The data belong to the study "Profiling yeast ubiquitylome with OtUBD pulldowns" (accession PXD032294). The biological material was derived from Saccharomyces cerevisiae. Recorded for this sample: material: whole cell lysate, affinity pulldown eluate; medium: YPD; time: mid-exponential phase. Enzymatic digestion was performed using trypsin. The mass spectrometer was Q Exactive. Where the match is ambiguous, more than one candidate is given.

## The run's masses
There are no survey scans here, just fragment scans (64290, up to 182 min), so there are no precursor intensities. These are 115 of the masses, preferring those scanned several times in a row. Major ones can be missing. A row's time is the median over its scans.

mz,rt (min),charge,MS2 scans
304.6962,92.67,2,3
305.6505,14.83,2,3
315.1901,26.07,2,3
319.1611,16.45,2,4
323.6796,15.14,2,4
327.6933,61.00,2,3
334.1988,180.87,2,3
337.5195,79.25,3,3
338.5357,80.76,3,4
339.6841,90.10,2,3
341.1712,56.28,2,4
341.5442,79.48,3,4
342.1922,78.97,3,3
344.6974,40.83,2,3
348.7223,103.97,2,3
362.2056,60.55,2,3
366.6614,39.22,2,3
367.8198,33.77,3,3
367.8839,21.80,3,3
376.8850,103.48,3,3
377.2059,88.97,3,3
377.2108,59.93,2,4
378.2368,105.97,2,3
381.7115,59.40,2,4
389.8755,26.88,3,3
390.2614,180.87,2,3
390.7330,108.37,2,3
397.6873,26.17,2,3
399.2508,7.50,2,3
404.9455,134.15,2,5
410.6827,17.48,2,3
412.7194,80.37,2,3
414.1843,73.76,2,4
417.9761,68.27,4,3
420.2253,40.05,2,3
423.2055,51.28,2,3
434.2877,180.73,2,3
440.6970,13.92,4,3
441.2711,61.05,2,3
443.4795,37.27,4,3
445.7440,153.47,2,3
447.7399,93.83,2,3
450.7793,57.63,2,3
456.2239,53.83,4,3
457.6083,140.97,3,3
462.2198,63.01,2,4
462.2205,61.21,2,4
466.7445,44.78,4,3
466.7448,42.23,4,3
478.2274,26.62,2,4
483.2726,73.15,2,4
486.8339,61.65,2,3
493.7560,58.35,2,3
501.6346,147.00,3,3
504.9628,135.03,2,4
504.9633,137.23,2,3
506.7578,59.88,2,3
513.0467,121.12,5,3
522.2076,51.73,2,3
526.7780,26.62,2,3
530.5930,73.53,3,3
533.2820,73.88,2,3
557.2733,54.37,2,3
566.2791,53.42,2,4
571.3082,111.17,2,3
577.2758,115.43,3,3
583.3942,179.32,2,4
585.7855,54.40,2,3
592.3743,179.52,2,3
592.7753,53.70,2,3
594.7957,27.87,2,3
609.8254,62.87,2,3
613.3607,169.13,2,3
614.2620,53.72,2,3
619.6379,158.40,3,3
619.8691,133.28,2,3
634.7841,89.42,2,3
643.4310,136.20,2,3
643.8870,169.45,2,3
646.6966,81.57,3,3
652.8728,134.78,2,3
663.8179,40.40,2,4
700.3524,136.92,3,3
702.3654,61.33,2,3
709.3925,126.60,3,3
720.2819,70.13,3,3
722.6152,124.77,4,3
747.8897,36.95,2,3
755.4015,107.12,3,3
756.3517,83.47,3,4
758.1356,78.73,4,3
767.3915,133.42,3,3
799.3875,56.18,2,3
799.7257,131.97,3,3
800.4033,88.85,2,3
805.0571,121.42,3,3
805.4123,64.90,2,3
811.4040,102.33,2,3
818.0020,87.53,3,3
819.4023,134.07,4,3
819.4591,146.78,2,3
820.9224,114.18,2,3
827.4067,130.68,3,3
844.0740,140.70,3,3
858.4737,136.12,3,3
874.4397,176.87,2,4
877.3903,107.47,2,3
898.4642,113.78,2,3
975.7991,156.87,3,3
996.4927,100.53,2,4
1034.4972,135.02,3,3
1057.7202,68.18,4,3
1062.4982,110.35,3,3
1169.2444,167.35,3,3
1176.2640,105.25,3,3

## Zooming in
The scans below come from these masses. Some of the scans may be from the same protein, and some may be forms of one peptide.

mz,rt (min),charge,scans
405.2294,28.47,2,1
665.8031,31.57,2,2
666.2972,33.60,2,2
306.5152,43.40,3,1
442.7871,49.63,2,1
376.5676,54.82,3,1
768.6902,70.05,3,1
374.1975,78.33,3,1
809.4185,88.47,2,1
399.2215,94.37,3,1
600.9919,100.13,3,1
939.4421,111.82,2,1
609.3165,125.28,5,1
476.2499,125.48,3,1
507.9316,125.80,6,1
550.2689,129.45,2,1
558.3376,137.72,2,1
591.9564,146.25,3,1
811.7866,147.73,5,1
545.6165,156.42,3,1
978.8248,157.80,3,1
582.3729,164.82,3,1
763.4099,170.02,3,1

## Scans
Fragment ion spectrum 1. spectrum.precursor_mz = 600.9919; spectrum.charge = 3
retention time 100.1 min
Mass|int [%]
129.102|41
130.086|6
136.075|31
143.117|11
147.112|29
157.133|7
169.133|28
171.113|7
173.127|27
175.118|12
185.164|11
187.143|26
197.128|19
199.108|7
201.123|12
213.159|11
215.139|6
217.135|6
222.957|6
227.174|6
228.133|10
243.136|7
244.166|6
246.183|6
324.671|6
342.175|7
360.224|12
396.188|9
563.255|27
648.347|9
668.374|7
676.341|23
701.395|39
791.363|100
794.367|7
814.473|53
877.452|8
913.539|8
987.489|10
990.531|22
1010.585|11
Suggested sequence: YRENLDPVLNNINVK (99%)
Protein: Bile pigment transporter 1 (BPT1, P14772)
Marked peaks: 129.102 y1-18, 130.086 y1-17, 136.075 immonium Y, 147.112 y1, 169.133 int PV-28, 185.164 int VL-28, 197.128 int PV, 213.159 int VL, 228.133 int NL, 246.183 y2, 342.175 int LNN, 360.224 y3, 396.188 b6^2, 563.255 b4, 648.347 a5, 668.374 y12-17^2, 676.341 b5, 701.395 y6, 791.363 b6, 814.473 y7, 913.539 y8, 987.489 b8, 1010.585 y9

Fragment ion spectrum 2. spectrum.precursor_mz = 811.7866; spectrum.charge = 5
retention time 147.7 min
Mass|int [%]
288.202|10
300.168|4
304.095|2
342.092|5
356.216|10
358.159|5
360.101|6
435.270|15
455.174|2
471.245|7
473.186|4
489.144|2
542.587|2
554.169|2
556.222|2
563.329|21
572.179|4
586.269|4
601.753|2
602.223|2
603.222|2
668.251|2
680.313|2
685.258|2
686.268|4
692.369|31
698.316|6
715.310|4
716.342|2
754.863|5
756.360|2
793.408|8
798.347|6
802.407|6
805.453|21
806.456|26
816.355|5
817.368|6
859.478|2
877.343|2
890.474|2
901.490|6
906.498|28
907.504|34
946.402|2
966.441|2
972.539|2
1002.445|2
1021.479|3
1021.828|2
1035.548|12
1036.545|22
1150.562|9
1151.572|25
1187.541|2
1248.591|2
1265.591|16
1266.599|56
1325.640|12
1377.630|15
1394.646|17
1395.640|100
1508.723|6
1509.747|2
Suggested sequence: unassigned
Some peaks fit a peptide that may have been co-isolated: LLEDDETLEQFLR (2+), giving 288.202 y2, 356.216 b3, 435.270 y3, 471.245 b4, 563.329 y4, 586.269 b5, 692.369 y5, 715.310 b6, 805.453 y6, 906.498 y7, 1035.548 y8, 1394.646 y11

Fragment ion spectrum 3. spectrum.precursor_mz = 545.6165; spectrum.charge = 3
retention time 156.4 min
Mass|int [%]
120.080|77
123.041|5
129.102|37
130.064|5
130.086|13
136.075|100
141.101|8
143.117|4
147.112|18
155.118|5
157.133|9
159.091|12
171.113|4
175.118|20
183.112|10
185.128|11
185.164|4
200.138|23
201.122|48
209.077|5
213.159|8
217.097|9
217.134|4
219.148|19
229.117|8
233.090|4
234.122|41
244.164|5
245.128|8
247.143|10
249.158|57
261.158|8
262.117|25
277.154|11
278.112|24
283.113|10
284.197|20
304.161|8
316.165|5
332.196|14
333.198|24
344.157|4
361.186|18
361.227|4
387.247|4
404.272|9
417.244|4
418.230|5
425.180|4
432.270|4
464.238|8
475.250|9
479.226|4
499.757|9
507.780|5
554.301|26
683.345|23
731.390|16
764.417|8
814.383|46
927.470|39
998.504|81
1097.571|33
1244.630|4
Suggested sequence: IYNFVALMEHIER (99%)
Protein: Exocyst complex component SEC6 (SEC6, P32844)
Marked peaks: 120.080 immonium F, 136.075 immonium Y, 143.117 int VA-28, 157.133 int AL-28, 171.113 int VA, 175.118 y1, 185.128 int AL, 219.148 int FV-28, 234.122 int NF-28, 247.143 int FV, 249.158 a2, 262.117 int NF, 277.154 b2, 278.112 int YN, 284.197 int VAL, 304.161 y2, 316.165 int ALM, 361.186 int NFV, 417.244 y3, 425.180 int YNF, 464.238 y7^2, 499.757 y8^2, 554.301 y4, 683.345 y5, 814.383 y6, 927.470 y7, 998.504 y8, 1097.571 y9, 1244.630 y10

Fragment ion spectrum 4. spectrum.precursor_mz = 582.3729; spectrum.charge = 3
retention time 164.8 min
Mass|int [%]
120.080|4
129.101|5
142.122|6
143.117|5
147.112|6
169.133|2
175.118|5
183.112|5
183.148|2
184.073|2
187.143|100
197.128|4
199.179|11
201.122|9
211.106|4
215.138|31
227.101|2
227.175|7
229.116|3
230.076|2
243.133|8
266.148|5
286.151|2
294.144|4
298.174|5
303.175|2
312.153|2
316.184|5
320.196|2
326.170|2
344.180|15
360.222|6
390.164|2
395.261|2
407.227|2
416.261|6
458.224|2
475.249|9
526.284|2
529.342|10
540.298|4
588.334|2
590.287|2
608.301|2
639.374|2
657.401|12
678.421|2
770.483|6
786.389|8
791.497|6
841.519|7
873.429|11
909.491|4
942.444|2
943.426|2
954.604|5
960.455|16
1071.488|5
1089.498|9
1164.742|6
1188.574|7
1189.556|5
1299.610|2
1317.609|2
Suggested sequence: ILVGPTPLLALQLIQR (99%)
Protein: CCA tRNA nucleotidyltransferase, mitochondrial (CCA1, P21269)
Marked peaks: 175.118 y1, 199.179 a2, 227.175 b2, 286.151 y2-17, 303.175 y2, 416.261 y3, 529.342 y4, 657.401 y5, 678.421 b7, 770.483 y6, 791.497 b8, 841.519 y7, 954.604 y8, 1164.742 y10

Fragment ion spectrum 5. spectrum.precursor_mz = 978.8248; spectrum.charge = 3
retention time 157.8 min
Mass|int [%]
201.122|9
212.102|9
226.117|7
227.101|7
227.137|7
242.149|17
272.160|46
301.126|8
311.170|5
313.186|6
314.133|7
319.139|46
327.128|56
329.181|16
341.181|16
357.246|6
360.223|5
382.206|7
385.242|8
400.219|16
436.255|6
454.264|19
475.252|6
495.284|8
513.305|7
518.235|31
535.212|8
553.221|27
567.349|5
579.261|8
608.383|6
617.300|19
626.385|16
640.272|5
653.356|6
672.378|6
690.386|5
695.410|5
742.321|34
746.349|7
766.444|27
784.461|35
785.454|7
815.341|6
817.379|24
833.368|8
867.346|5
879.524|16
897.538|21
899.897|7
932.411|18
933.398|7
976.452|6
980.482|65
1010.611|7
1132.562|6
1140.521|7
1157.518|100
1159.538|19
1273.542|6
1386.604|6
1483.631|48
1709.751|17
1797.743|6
Suggested sequence: SALISLQALLQSPEPNDPQDAEVAQHY (99%)
Protein: Ubiquitin-conjugating enzyme E2 1 (UBC1, P21734)
Marked peaks: 201.122 int IS, 212.102 int PN, 226.117 int PQ, 227.101 int PE, 242.149 int LQ, 272.160 b3, 301.126 y2-18, 311.170 int SLQ-18, 313.186 int LQA, 314.133 int SPE, 319.139 y2, 327.128 int PND, 329.181 int SLQ, 357.246 a4, 385.242 b4, 400.219 int SLQA, 454.264 b5-18, 518.235 y4, 553.221 int PEPND, 567.349 b6-18, 579.261 y10^2, 617.300 y5, 695.410 b7-18, 742.321 y13^2, 746.349 y6, 766.444 b8-18, 784.461 b8, 817.379 y7, 879.524 b9-18, 897.538 b9, 932.411 y8, 1010.611 b10, 1157.518 y10, 1386.604 y12, 1483.631 y13, 1709.751 y15

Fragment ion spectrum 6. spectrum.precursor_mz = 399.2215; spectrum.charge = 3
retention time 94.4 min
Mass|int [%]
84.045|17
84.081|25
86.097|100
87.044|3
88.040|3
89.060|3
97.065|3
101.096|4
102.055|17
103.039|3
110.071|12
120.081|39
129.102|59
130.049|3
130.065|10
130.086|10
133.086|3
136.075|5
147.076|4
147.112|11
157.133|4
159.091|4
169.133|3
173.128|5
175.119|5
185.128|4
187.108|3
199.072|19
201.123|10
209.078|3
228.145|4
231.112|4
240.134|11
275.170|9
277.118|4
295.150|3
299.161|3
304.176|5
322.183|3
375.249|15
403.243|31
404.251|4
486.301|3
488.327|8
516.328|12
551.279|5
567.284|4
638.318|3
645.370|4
Suggested sequence: RFVLEFEKQ (98%)
Protein: Exocyst complex component SEC6 (SEC6, P32844)
Marked peaks: 84.045 immonium E-18, 84.081 immonium K-17, 86.097 immonium L/I, 102.055 immonium E, 120.081 immonium F, 130.049 y1-17, 147.076 y1, 275.170 y2, 277.118 int EF, 304.176 b2, 375.249 a3, 403.243 b3, 516.328 b4, 551.279 y4, 645.370 b5

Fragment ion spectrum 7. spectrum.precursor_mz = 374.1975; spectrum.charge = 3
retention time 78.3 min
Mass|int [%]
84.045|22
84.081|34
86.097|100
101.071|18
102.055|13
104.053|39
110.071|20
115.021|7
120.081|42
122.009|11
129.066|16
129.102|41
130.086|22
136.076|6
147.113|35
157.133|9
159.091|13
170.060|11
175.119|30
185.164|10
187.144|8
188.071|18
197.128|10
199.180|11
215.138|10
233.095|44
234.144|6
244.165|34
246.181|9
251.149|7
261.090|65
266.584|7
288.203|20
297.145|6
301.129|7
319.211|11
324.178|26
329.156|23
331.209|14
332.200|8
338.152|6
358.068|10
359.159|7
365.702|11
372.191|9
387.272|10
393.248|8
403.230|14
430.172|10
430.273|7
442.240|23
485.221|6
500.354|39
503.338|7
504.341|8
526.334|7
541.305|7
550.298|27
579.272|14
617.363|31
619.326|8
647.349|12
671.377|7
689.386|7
Suggested sequence: RGDLVC[Methylthio]VVGR picked at isotope +1 (90%)
Protein: Bile pigment transporter 1 (BPT1, P14772)
Marked peaks: 86.097 immonium L/I, 175.119 y1, 329.156 b3, 331.209 y3, 430.273 y4, 442.240 b4, 541.305 b5, 579.272 y5

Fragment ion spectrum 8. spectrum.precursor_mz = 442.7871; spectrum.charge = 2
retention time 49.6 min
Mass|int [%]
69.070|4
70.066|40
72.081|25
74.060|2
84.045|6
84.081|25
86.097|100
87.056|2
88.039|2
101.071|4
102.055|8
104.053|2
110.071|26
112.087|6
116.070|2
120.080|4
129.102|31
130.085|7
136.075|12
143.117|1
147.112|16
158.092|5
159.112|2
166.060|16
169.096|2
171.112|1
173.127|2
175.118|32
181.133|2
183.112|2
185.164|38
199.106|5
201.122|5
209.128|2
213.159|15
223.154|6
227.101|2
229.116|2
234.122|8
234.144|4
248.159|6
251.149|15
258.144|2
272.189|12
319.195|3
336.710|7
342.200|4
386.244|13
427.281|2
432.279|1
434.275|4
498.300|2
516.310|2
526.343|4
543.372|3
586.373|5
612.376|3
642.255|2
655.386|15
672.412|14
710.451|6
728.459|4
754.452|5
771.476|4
Suggested sequence: IVEVLRR (85%)
Protein: Ubiquitin-conjugating enzyme E2 1 (UBC1, P21734)
Marked peaks: 72.081 immonium V, 84.045 immonium E-18, 86.097 immonium L/I, 102.055 immonium E, 112.087 immonium R-17, 158.092 y1-17, 175.118 y1, 185.164 a2, 201.122 int VE-28, 213.159 b2, 229.116 int VE, 272.189 y4^2, 336.710 y5^2, 342.200 b3, 386.244 y6^2, 434.275 prec-17^2, 498.300 int EVLR, 526.343 y4-17, 543.372 y4, 655.386 y5-17, 672.412 y5, 710.451 b6, 754.452 y6-17, 771.476 y6

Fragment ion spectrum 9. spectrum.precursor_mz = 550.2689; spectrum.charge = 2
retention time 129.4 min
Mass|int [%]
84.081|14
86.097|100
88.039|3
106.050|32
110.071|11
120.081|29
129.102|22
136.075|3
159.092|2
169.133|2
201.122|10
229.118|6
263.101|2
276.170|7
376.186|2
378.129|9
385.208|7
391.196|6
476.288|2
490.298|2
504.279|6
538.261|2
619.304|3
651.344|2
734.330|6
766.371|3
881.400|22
Suggested sequence: FKDIFDDLS (99%)
Protein: Protein DOA1 (DOA1, P36037)
Marked peaks: 84.081 immonium K-17, 86.097 immonium L/I, 88.039 y1-18, 106.050 y1, 120.081 immonium F, 201.122 y2-18, 229.118 int DI, 263.101 int FD, 276.170 b2, 376.186 int DIF, 378.129 int FDD, 391.196 b3, 476.288 a4, 504.279 b4, 651.344 b5, 766.371 b6, 881.400 b7

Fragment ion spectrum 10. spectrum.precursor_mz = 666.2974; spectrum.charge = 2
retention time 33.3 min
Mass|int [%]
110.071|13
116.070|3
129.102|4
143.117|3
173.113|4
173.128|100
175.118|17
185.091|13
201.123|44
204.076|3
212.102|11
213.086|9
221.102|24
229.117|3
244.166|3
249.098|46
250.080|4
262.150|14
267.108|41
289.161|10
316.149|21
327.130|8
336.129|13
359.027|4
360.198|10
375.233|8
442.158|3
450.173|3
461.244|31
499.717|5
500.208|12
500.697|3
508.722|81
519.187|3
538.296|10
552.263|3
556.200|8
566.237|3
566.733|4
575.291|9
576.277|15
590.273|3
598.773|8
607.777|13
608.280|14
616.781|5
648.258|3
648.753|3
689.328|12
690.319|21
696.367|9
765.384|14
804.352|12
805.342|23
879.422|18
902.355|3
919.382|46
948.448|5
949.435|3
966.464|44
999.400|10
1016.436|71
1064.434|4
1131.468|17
Suggested sequence: SLDPNDNN[Deamidated]TANR (60%); SLDPNDN[Deamidated]NTANR (35%)
The fragments leave the site open.
Protein: Ubiquitin-conjugating enzyme E2 1 (UBC1, P21734)
Marked peaks (best match): 173.128 a2, 175.118 y1, 185.091 int DP-28, 201.123 b2, 212.102 int PN, 213.086 int DP, 229.117 int LD, 289.161 y2, 316.149 b3, 327.130 int DPN, 360.198 y3, 442.158 int DPND, 461.244 y4, 499.717 y9-18^2, 500.208 y9-17^2, 508.722 y9^2, 556.200 int PNDNN[Deamidated], 566.237 y10^2, 576.277 y5, 690.319 y6, 805.342 y7, 902.355 y8-17, 919.382 y8, 999.400 y9-17, 1016.436 y9, 1131.468 y10

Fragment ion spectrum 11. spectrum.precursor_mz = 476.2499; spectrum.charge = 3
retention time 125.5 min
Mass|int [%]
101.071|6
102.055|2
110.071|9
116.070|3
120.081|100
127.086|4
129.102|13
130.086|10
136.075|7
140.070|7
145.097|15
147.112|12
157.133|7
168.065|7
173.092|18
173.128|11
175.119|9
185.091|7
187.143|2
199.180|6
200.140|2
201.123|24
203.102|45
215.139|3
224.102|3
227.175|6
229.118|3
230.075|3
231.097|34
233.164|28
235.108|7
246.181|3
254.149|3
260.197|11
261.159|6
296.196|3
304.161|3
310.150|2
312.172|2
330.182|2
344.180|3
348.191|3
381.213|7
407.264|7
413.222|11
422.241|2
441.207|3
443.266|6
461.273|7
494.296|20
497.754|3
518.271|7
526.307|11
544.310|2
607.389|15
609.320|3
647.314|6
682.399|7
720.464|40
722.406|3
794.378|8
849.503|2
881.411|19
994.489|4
Suggested sequence: FLTALSFEHSFK (99%)
Protein: Exocyst complex component SEC6 (SEC6, P32844)
Marked peaks: 102.055 immonium E, 110.071 immonium H, 120.081 immonium F, 129.102 y1-18, 130.086 y1-17, 147.112 y1, 233.164 a2, 261.159 b2, 330.182 int LSF-18, 348.191 int LSF, 381.213 y3, 441.207 y7^2, 497.754 y8^2, 518.271 y4, 647.314 y5, 794.378 y6, 881.411 y7, 994.489 y8
Likely also present: TELISFLK (2+), giving 231.097 b2, 260.197 y2, 344.180 b3, 407.264 y3, 494.296 y4, 720.464 y6, 849.503 y7

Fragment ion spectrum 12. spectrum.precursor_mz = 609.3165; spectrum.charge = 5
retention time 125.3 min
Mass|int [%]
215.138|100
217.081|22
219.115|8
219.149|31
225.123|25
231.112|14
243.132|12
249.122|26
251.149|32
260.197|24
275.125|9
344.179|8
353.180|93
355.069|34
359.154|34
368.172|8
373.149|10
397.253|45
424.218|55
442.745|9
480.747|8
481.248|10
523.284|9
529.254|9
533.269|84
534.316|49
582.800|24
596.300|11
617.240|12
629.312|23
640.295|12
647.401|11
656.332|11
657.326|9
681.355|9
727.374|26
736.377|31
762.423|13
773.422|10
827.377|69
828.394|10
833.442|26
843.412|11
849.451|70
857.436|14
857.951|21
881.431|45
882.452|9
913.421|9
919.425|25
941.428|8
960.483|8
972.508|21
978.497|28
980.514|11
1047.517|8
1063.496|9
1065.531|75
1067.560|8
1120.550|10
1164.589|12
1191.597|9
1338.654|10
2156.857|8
Suggested sequence: EIQAVKDDPAAHITLEFVSESDIHHLK (90%)
Protein: Ubiquitin-conjugating enzyme E2 1 (UBC1, P21734)
Marked peaks: 215.138 a2, 217.081 int SE, 225.123 b2-18, 243.132 b2, 251.149 int HI, 260.197 y2, 275.125 int HH, 344.179 int TLE, 353.180 b3-18, 359.154 int KDD, 397.253 y3, 424.218 b4-18, 480.747 y8-18^2, 481.248 y8-17^2, 523.284 b5-18, 533.269 y9^2, 534.316 y4, 582.800 y10^2, 629.312 b12-18^2, 647.401 y5, 656.332 y11^2, 736.377 b14-18^2, 762.423 y6, 849.451 y7, 857.436 b16-18^2, 881.431 b8-18, 960.483 y8-18, 978.497 y8, 980.514 b18-18^2, 1047.517 y9-18, 1065.531 y9, 1120.550 b11-18, 1164.589 y10

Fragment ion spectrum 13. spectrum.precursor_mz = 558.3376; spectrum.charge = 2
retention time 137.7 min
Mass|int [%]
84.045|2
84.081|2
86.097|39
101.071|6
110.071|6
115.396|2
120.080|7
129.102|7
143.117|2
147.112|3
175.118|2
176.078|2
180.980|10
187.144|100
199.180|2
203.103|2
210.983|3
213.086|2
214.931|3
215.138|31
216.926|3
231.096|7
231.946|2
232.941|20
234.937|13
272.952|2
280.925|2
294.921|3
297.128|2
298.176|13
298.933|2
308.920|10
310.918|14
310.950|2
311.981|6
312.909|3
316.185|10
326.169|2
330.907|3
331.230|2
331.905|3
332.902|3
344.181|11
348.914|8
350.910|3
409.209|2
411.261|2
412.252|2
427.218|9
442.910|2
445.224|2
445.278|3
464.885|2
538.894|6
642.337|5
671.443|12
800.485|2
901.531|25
Suggested sequence: TITELLNAIK (99%)
Protein: Bile pigment transporter 1 (BPT1, P14772)
Marked peaks: 84.045 immonium E-18, 84.081 immonium K-17, 86.097 immonium L/I, 129.102 y1-18, 147.112 y1, 187.144 a2, 203.103 int TE-28, 213.086 int TE-18, 215.138 b2, 231.096 int TE, 298.176 b3-18, 316.185 b3, 326.169 int ITE-18, 331.230 y3, 344.181 int ITE, 412.252 int LLNA, 427.218 b4-18, 445.224 b4, 445.278 y4, 671.443 y6, 800.485 y7, 901.531 y8

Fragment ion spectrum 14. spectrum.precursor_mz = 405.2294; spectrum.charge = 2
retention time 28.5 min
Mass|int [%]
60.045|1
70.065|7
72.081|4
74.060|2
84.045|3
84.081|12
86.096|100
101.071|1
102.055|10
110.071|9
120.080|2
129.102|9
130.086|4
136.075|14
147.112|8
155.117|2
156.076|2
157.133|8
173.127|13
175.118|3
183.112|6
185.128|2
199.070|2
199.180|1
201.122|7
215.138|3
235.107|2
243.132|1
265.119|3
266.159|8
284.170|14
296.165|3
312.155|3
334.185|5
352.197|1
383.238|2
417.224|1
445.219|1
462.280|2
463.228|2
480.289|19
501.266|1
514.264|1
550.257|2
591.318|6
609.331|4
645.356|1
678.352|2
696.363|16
Suggested sequence: LSEPVHK (99%)
Protein: Non-selective voltage-gated ion channel 1 (POR1, P04840)
Marked peaks: 60.045 immonium S, 70.065 immonium P, 72.081 immonium V, 84.045 immonium E-18, 84.081 immonium K-17, 86.096 immonium L/I, 102.055 immonium E, 110.071 immonium H, 129.102 y1-18, 130.086 y1-17, 147.112 y1, 173.127 a2, 183.112 b2-18, 201.122 b2, 266.159 y2-18, 284.170 y2, 296.165 y5-18^2, 312.155 b3-18, 334.185 int PVH, 383.238 y3, 462.280 y4-18, 463.228 int EPVH, 480.289 y4, 591.318 y5-18, 609.331 y5, 678.352 y6-18, 696.363 y6

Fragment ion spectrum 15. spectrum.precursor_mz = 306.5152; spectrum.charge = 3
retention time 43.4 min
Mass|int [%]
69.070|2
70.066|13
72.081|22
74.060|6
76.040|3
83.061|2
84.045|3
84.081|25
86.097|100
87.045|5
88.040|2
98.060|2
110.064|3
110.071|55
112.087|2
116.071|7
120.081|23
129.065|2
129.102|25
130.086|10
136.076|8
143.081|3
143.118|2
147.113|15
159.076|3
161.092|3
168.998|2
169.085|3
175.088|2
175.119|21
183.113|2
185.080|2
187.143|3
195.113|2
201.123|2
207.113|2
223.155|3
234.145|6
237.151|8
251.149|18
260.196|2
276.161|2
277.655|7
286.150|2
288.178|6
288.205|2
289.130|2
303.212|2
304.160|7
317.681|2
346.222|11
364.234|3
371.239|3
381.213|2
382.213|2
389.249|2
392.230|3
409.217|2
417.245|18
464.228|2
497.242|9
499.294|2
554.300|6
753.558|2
Suggested sequence: HLLHLER (99%)
Protein: Uncharacterized protein SLP1 (SLP1, Q12232)
Marked peaks: 84.045 immonium E-18, 86.097 immonium L/I, 110.071 immonium H, 112.087 immonium R-17, 175.119 y1, 223.155 a2, 251.149 b2, 277.655 y4^2, 286.150 y2-18, 304.160 y2, 346.222 b3-18, 364.234 b3, 417.245 y3, 554.300 y4

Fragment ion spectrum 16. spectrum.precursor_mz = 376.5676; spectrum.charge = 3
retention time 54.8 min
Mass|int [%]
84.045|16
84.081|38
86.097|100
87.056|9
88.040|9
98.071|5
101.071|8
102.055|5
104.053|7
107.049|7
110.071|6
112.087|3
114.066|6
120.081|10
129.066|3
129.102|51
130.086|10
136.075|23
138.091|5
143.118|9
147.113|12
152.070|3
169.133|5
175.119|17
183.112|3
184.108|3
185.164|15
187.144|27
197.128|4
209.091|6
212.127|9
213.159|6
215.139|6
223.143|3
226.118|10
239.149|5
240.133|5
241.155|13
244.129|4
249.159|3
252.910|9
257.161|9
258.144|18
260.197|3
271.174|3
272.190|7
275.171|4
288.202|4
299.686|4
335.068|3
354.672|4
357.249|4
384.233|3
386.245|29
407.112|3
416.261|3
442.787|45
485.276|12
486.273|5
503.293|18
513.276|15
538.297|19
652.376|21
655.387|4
Compared with scan 8, this peptide measures about 243.12 Da heavier. Recurring here: scan 8's y1, y4^2 and y6^2.
Suggested sequence: DKIVEVLRR (95%)
Protein: Ubiquitin-conjugating enzyme E2 1 (UBC1, P21734)
Marked peaks: 84.045 immonium E-18, 84.081 immonium K-17, 86.097 immonium L/I, 88.040 a1, 102.055 immonium E, 112.087 immonium R-17, 175.119 y1, 226.118 b2-18, 244.129 b2, 272.190 y4^2, 386.245 y6^2, 442.787 y7^2, 655.387 y5-17

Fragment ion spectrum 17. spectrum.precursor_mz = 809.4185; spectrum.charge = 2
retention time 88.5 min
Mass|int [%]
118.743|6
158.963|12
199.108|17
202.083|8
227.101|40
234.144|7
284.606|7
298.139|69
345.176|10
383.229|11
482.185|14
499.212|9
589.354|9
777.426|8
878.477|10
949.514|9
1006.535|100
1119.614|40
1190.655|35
Suggested sequence: SNPEAIGATSTLIESK (99%)
Protein: Uncharacterized protein SLP1 (SLP1, Q12232)
Marked peaks: 199.108 int PE-28, 202.083 b2, 227.101 int PE, 234.144 y2, 298.139 int PEA, 345.176 y3-18, 482.185 b5-17, 499.212 b5, 589.354 y5, 777.426 y7, 878.477 y8, 949.514 y9, 1006.535 y10, 1119.614 y11, 1190.655 y12

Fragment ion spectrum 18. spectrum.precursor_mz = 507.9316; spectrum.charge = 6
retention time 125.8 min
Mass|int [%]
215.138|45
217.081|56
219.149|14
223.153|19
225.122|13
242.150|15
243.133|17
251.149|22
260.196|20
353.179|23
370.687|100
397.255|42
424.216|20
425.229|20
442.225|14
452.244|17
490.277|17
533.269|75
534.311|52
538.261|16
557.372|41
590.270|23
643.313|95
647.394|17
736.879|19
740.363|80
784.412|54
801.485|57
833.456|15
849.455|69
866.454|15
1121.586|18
The same neutral mass as scan 12, in a different charge state. The peaks in common include that scan's b2, y2, y3, y4, y5, y7 and y9^2.
Suggested sequence: EIQAVKDDPAAHITLEFVSESDIHHLK (90%)
Protein: Ubiquitin-conjugating enzyme E2 1 (UBC1, P21734)
Marked peaks: 215.138 a2, 217.081 int SE, 223.153 int HI-28, 225.122 b2-18, 242.150 int IQ, 243.133 b2, 251.149 int HI, 260.196 y2, 353.179 b3-18, 397.255 y3, 424.216 b4-18, 425.229 y7^2, 442.225 b4, 490.277 int PAAHI, 533.269 y9^2, 534.311 y4, 647.394 y5, 736.879 b14-17^2, 784.412 b7, 849.455 y7, 866.454 b16^2

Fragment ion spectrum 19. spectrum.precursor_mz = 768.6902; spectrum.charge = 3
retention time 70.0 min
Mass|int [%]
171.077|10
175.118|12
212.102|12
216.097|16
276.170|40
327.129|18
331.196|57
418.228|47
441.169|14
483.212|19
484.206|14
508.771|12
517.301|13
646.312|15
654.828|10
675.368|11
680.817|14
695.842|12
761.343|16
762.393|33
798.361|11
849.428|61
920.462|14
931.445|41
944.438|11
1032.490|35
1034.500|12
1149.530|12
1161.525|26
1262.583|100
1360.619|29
Suggested sequence: NTN[Deamidated]GISLDQPNDNASSSAVSPSK (85%)
Protein: Protein DOA1 (DOA1, P36037)
Marked peaks: 212.102 int PN, 216.097 b2, 327.129 int PND, 331.196 y3, 418.228 y4, 441.169 int PNDN, 483.212 b5-18, 484.206 b5-17, 517.301 y5, 675.368 y7, 680.817 y14^2, 762.393 y8, 798.361 b8-18, 849.428 y9, 920.462 y10, 944.438 b9, 1034.500 y11, 1149.530 y12, 1360.619 y14

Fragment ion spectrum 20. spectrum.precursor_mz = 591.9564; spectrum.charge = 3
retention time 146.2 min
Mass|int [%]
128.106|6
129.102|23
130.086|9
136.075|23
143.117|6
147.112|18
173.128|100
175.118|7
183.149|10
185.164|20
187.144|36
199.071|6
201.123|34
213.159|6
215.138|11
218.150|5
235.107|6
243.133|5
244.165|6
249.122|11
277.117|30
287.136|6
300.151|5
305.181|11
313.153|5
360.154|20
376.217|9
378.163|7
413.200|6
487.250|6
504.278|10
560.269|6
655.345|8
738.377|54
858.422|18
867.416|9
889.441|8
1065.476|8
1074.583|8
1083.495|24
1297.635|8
Suggested sequence: SIFETIDTEFSQASAK (99%)
Protein: Protein DOA1 (DOA1, P36037)
Marked peaks: 129.102 y1-18, 130.086 y1-17, 147.112 y1, 173.128 a2, 187.144 int TI-28, 201.123 b2, 215.138 int TI, 218.150 y2, 235.107 int FS, 249.122 int FE-28, 277.117 int FE, 287.136 int SQA, 305.181 y3, 360.154 int FET-18, 376.217 y4, 378.163 int FET, 487.250 y5-17, 504.278 y5, 560.269 b5-18, 738.377 y7, 867.416 y8, 889.441 b8-18, 1065.476 y10-18, 1083.495 y10, 1297.635 y12

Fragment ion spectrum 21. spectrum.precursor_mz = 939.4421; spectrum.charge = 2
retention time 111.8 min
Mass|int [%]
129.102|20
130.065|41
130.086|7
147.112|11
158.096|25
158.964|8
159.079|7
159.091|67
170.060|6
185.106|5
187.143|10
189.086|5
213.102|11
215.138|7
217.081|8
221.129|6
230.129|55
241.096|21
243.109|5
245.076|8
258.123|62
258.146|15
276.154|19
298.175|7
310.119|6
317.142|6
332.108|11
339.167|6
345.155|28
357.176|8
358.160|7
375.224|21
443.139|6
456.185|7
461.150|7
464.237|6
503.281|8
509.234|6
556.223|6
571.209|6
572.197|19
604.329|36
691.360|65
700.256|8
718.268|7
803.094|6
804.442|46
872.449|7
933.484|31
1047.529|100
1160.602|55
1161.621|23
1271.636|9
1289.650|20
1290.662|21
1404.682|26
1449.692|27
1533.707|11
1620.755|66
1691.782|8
Suggested sequence: WASEDEINELSTQVEK (99%)
Protein: Protein DOA1 (DOA1, P36037)
Marked peaks: 129.102 y1-18, 130.086 y1-17, 147.112 y1, 159.091 immonium W, 189.086 int ST, 217.081 int SE, 230.129 a2, 245.076 int ED, 258.123 b2, 258.146 y2-18, 276.154 y2, 317.142 int STQ, 332.108 int SED, 339.167 int EIN-18, 345.155 b3, 357.176 int EIN, 358.160 int DEI, 375.224 y3, 456.185 b4-18, 461.150 int SEDE, 503.281 y4, 571.209 b5-18, 604.329 y5, 691.360 y6, 700.256 b6-18, 718.268 b6, 804.442 y7, 933.484 y8, 1047.529 y9, 1160.602 y10, 1271.636 y11-18, 1289.650 y11, 1290.662 y11 13C, 1404.682 y12, 1620.755 y14, 1691.782 y15

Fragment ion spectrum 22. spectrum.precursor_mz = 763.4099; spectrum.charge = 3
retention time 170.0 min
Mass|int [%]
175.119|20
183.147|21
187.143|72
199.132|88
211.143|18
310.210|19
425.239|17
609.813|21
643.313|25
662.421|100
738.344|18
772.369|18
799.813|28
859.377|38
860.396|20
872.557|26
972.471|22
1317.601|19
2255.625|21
Suggested sequence: [Gln->pyro-Glu]-QLKPLVPLVDETLSEWYFK (90%)
Protein: Histone deacetylase HDA1 (HDA1, P53973)
Marked peaks: 310.210 int PLV, 425.239 int PLVD, 643.313 y4, 662.421 b6, 772.369 y5, 872.557 b8, 972.471 y7, 1317.601 y10

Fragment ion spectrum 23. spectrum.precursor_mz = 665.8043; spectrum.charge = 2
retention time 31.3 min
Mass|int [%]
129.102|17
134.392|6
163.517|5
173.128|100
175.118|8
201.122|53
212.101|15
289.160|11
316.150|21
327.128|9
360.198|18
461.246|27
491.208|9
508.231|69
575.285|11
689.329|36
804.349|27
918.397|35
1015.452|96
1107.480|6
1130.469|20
Suggested sequence: SLDPNDNNTANR (99%)
Protein: Ubiquitin-conjugating enzyme E2 1 (UBC1, P21734)
Marked peaks: 173.128 a2, 175.118 y1, 201.122 b2, 212.101 int PN, 289.160 y2, 316.150 b3, 327.128 int DPN, 360.198 y3, 461.246 y4, 508.231 y9^2, 575.285 y5, 689.329 y6, 804.349 y7, 918.397 y8, 1015.452 y9, 1130.469 y10

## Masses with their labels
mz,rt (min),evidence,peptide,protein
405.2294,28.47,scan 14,LSEPVHK,POR1
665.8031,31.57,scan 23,SLDPNDNNTANR,UBC1
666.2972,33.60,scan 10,SLDPNDNN[Deamidated]TANR (site uncertain),UBC1
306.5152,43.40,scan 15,HLLHLER,SLP1
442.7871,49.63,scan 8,IVEVLRR,UBC1
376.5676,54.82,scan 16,DKIVEVLRR,UBC1
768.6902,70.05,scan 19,NTN[Deamidated]GISLDQPNDNASSSAVSPSK,DOA1
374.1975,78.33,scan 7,RGDLVC[Methylthio]VVGR picked at isotope +1,BPT1
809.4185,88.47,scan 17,SNPEAIGATSTLIESK,SLP1
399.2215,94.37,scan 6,RFVLEFEKQ,SEC6
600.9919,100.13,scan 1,YRENLDPVLNNINVK,BPT1
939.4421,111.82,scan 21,WASEDEINELSTQVEK,DOA1
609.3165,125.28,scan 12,EIQAVKDDPAAHITLEFVSESDIHHLK,UBC1
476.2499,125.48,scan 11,FLTALSFEHSFK,SEC6
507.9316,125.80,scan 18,EIQAVKDDPAAHITLEFVSESDIHHLK,UBC1
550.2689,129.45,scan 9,FKDIFDDLS,DOA1
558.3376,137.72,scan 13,TITELLNAIK,BPT1
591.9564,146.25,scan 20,SIFETIDTEFSQASAK,DOA1
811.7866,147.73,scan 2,unlabelled,-
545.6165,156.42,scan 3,IYNFVALMEHIER,SEC6
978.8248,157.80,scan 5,SALISLQALLQSPEPNDPQDAEVAQHY,UBC1
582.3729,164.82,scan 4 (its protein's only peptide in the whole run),ILVGPTPLLALQLIQR,CCA1 (rests on one peptide)
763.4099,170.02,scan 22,[Gln->pyro-Glu]-QLKPLVPLVDETLSEWYFK,HDA1

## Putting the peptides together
- Scans 1, 7 and 13: 3 peptides of Bile pigment transporter 1 (BPT1, P14772). These scans cover residues 474-483, 664-673 and 1311-1325 of its 1559 residues.
- Scans 3, 6 and 11: 3 peptides of Exocyst complex component SEC6 (SEC6, P32844). These scans cover residues 112-124, 664-675 and 797-805 of its 805 residues.
- Scans 5, 8, 10, 12, 16, 18 and 23: 5 peptides of Ubiquitin-conjugating enzyme E2 1 (UBC1, P21734). These scans cover residues 10-36, 104-130, 184-192 and 197-208 of its 215 residues.
- Scans 9, 19, 20 and 21: 4 peptides of Protein DOA1 (DOA1, P36037). These scans cover residues 294-309, 438-460, 598-613 and 707-715 of its 715 residues.
- Scans 15 and 17: 2 peptides of Uncharacterized protein SLP1 (SLP1, Q12232). These scans cover residues 203-218 and 525-531 of its 587 residues.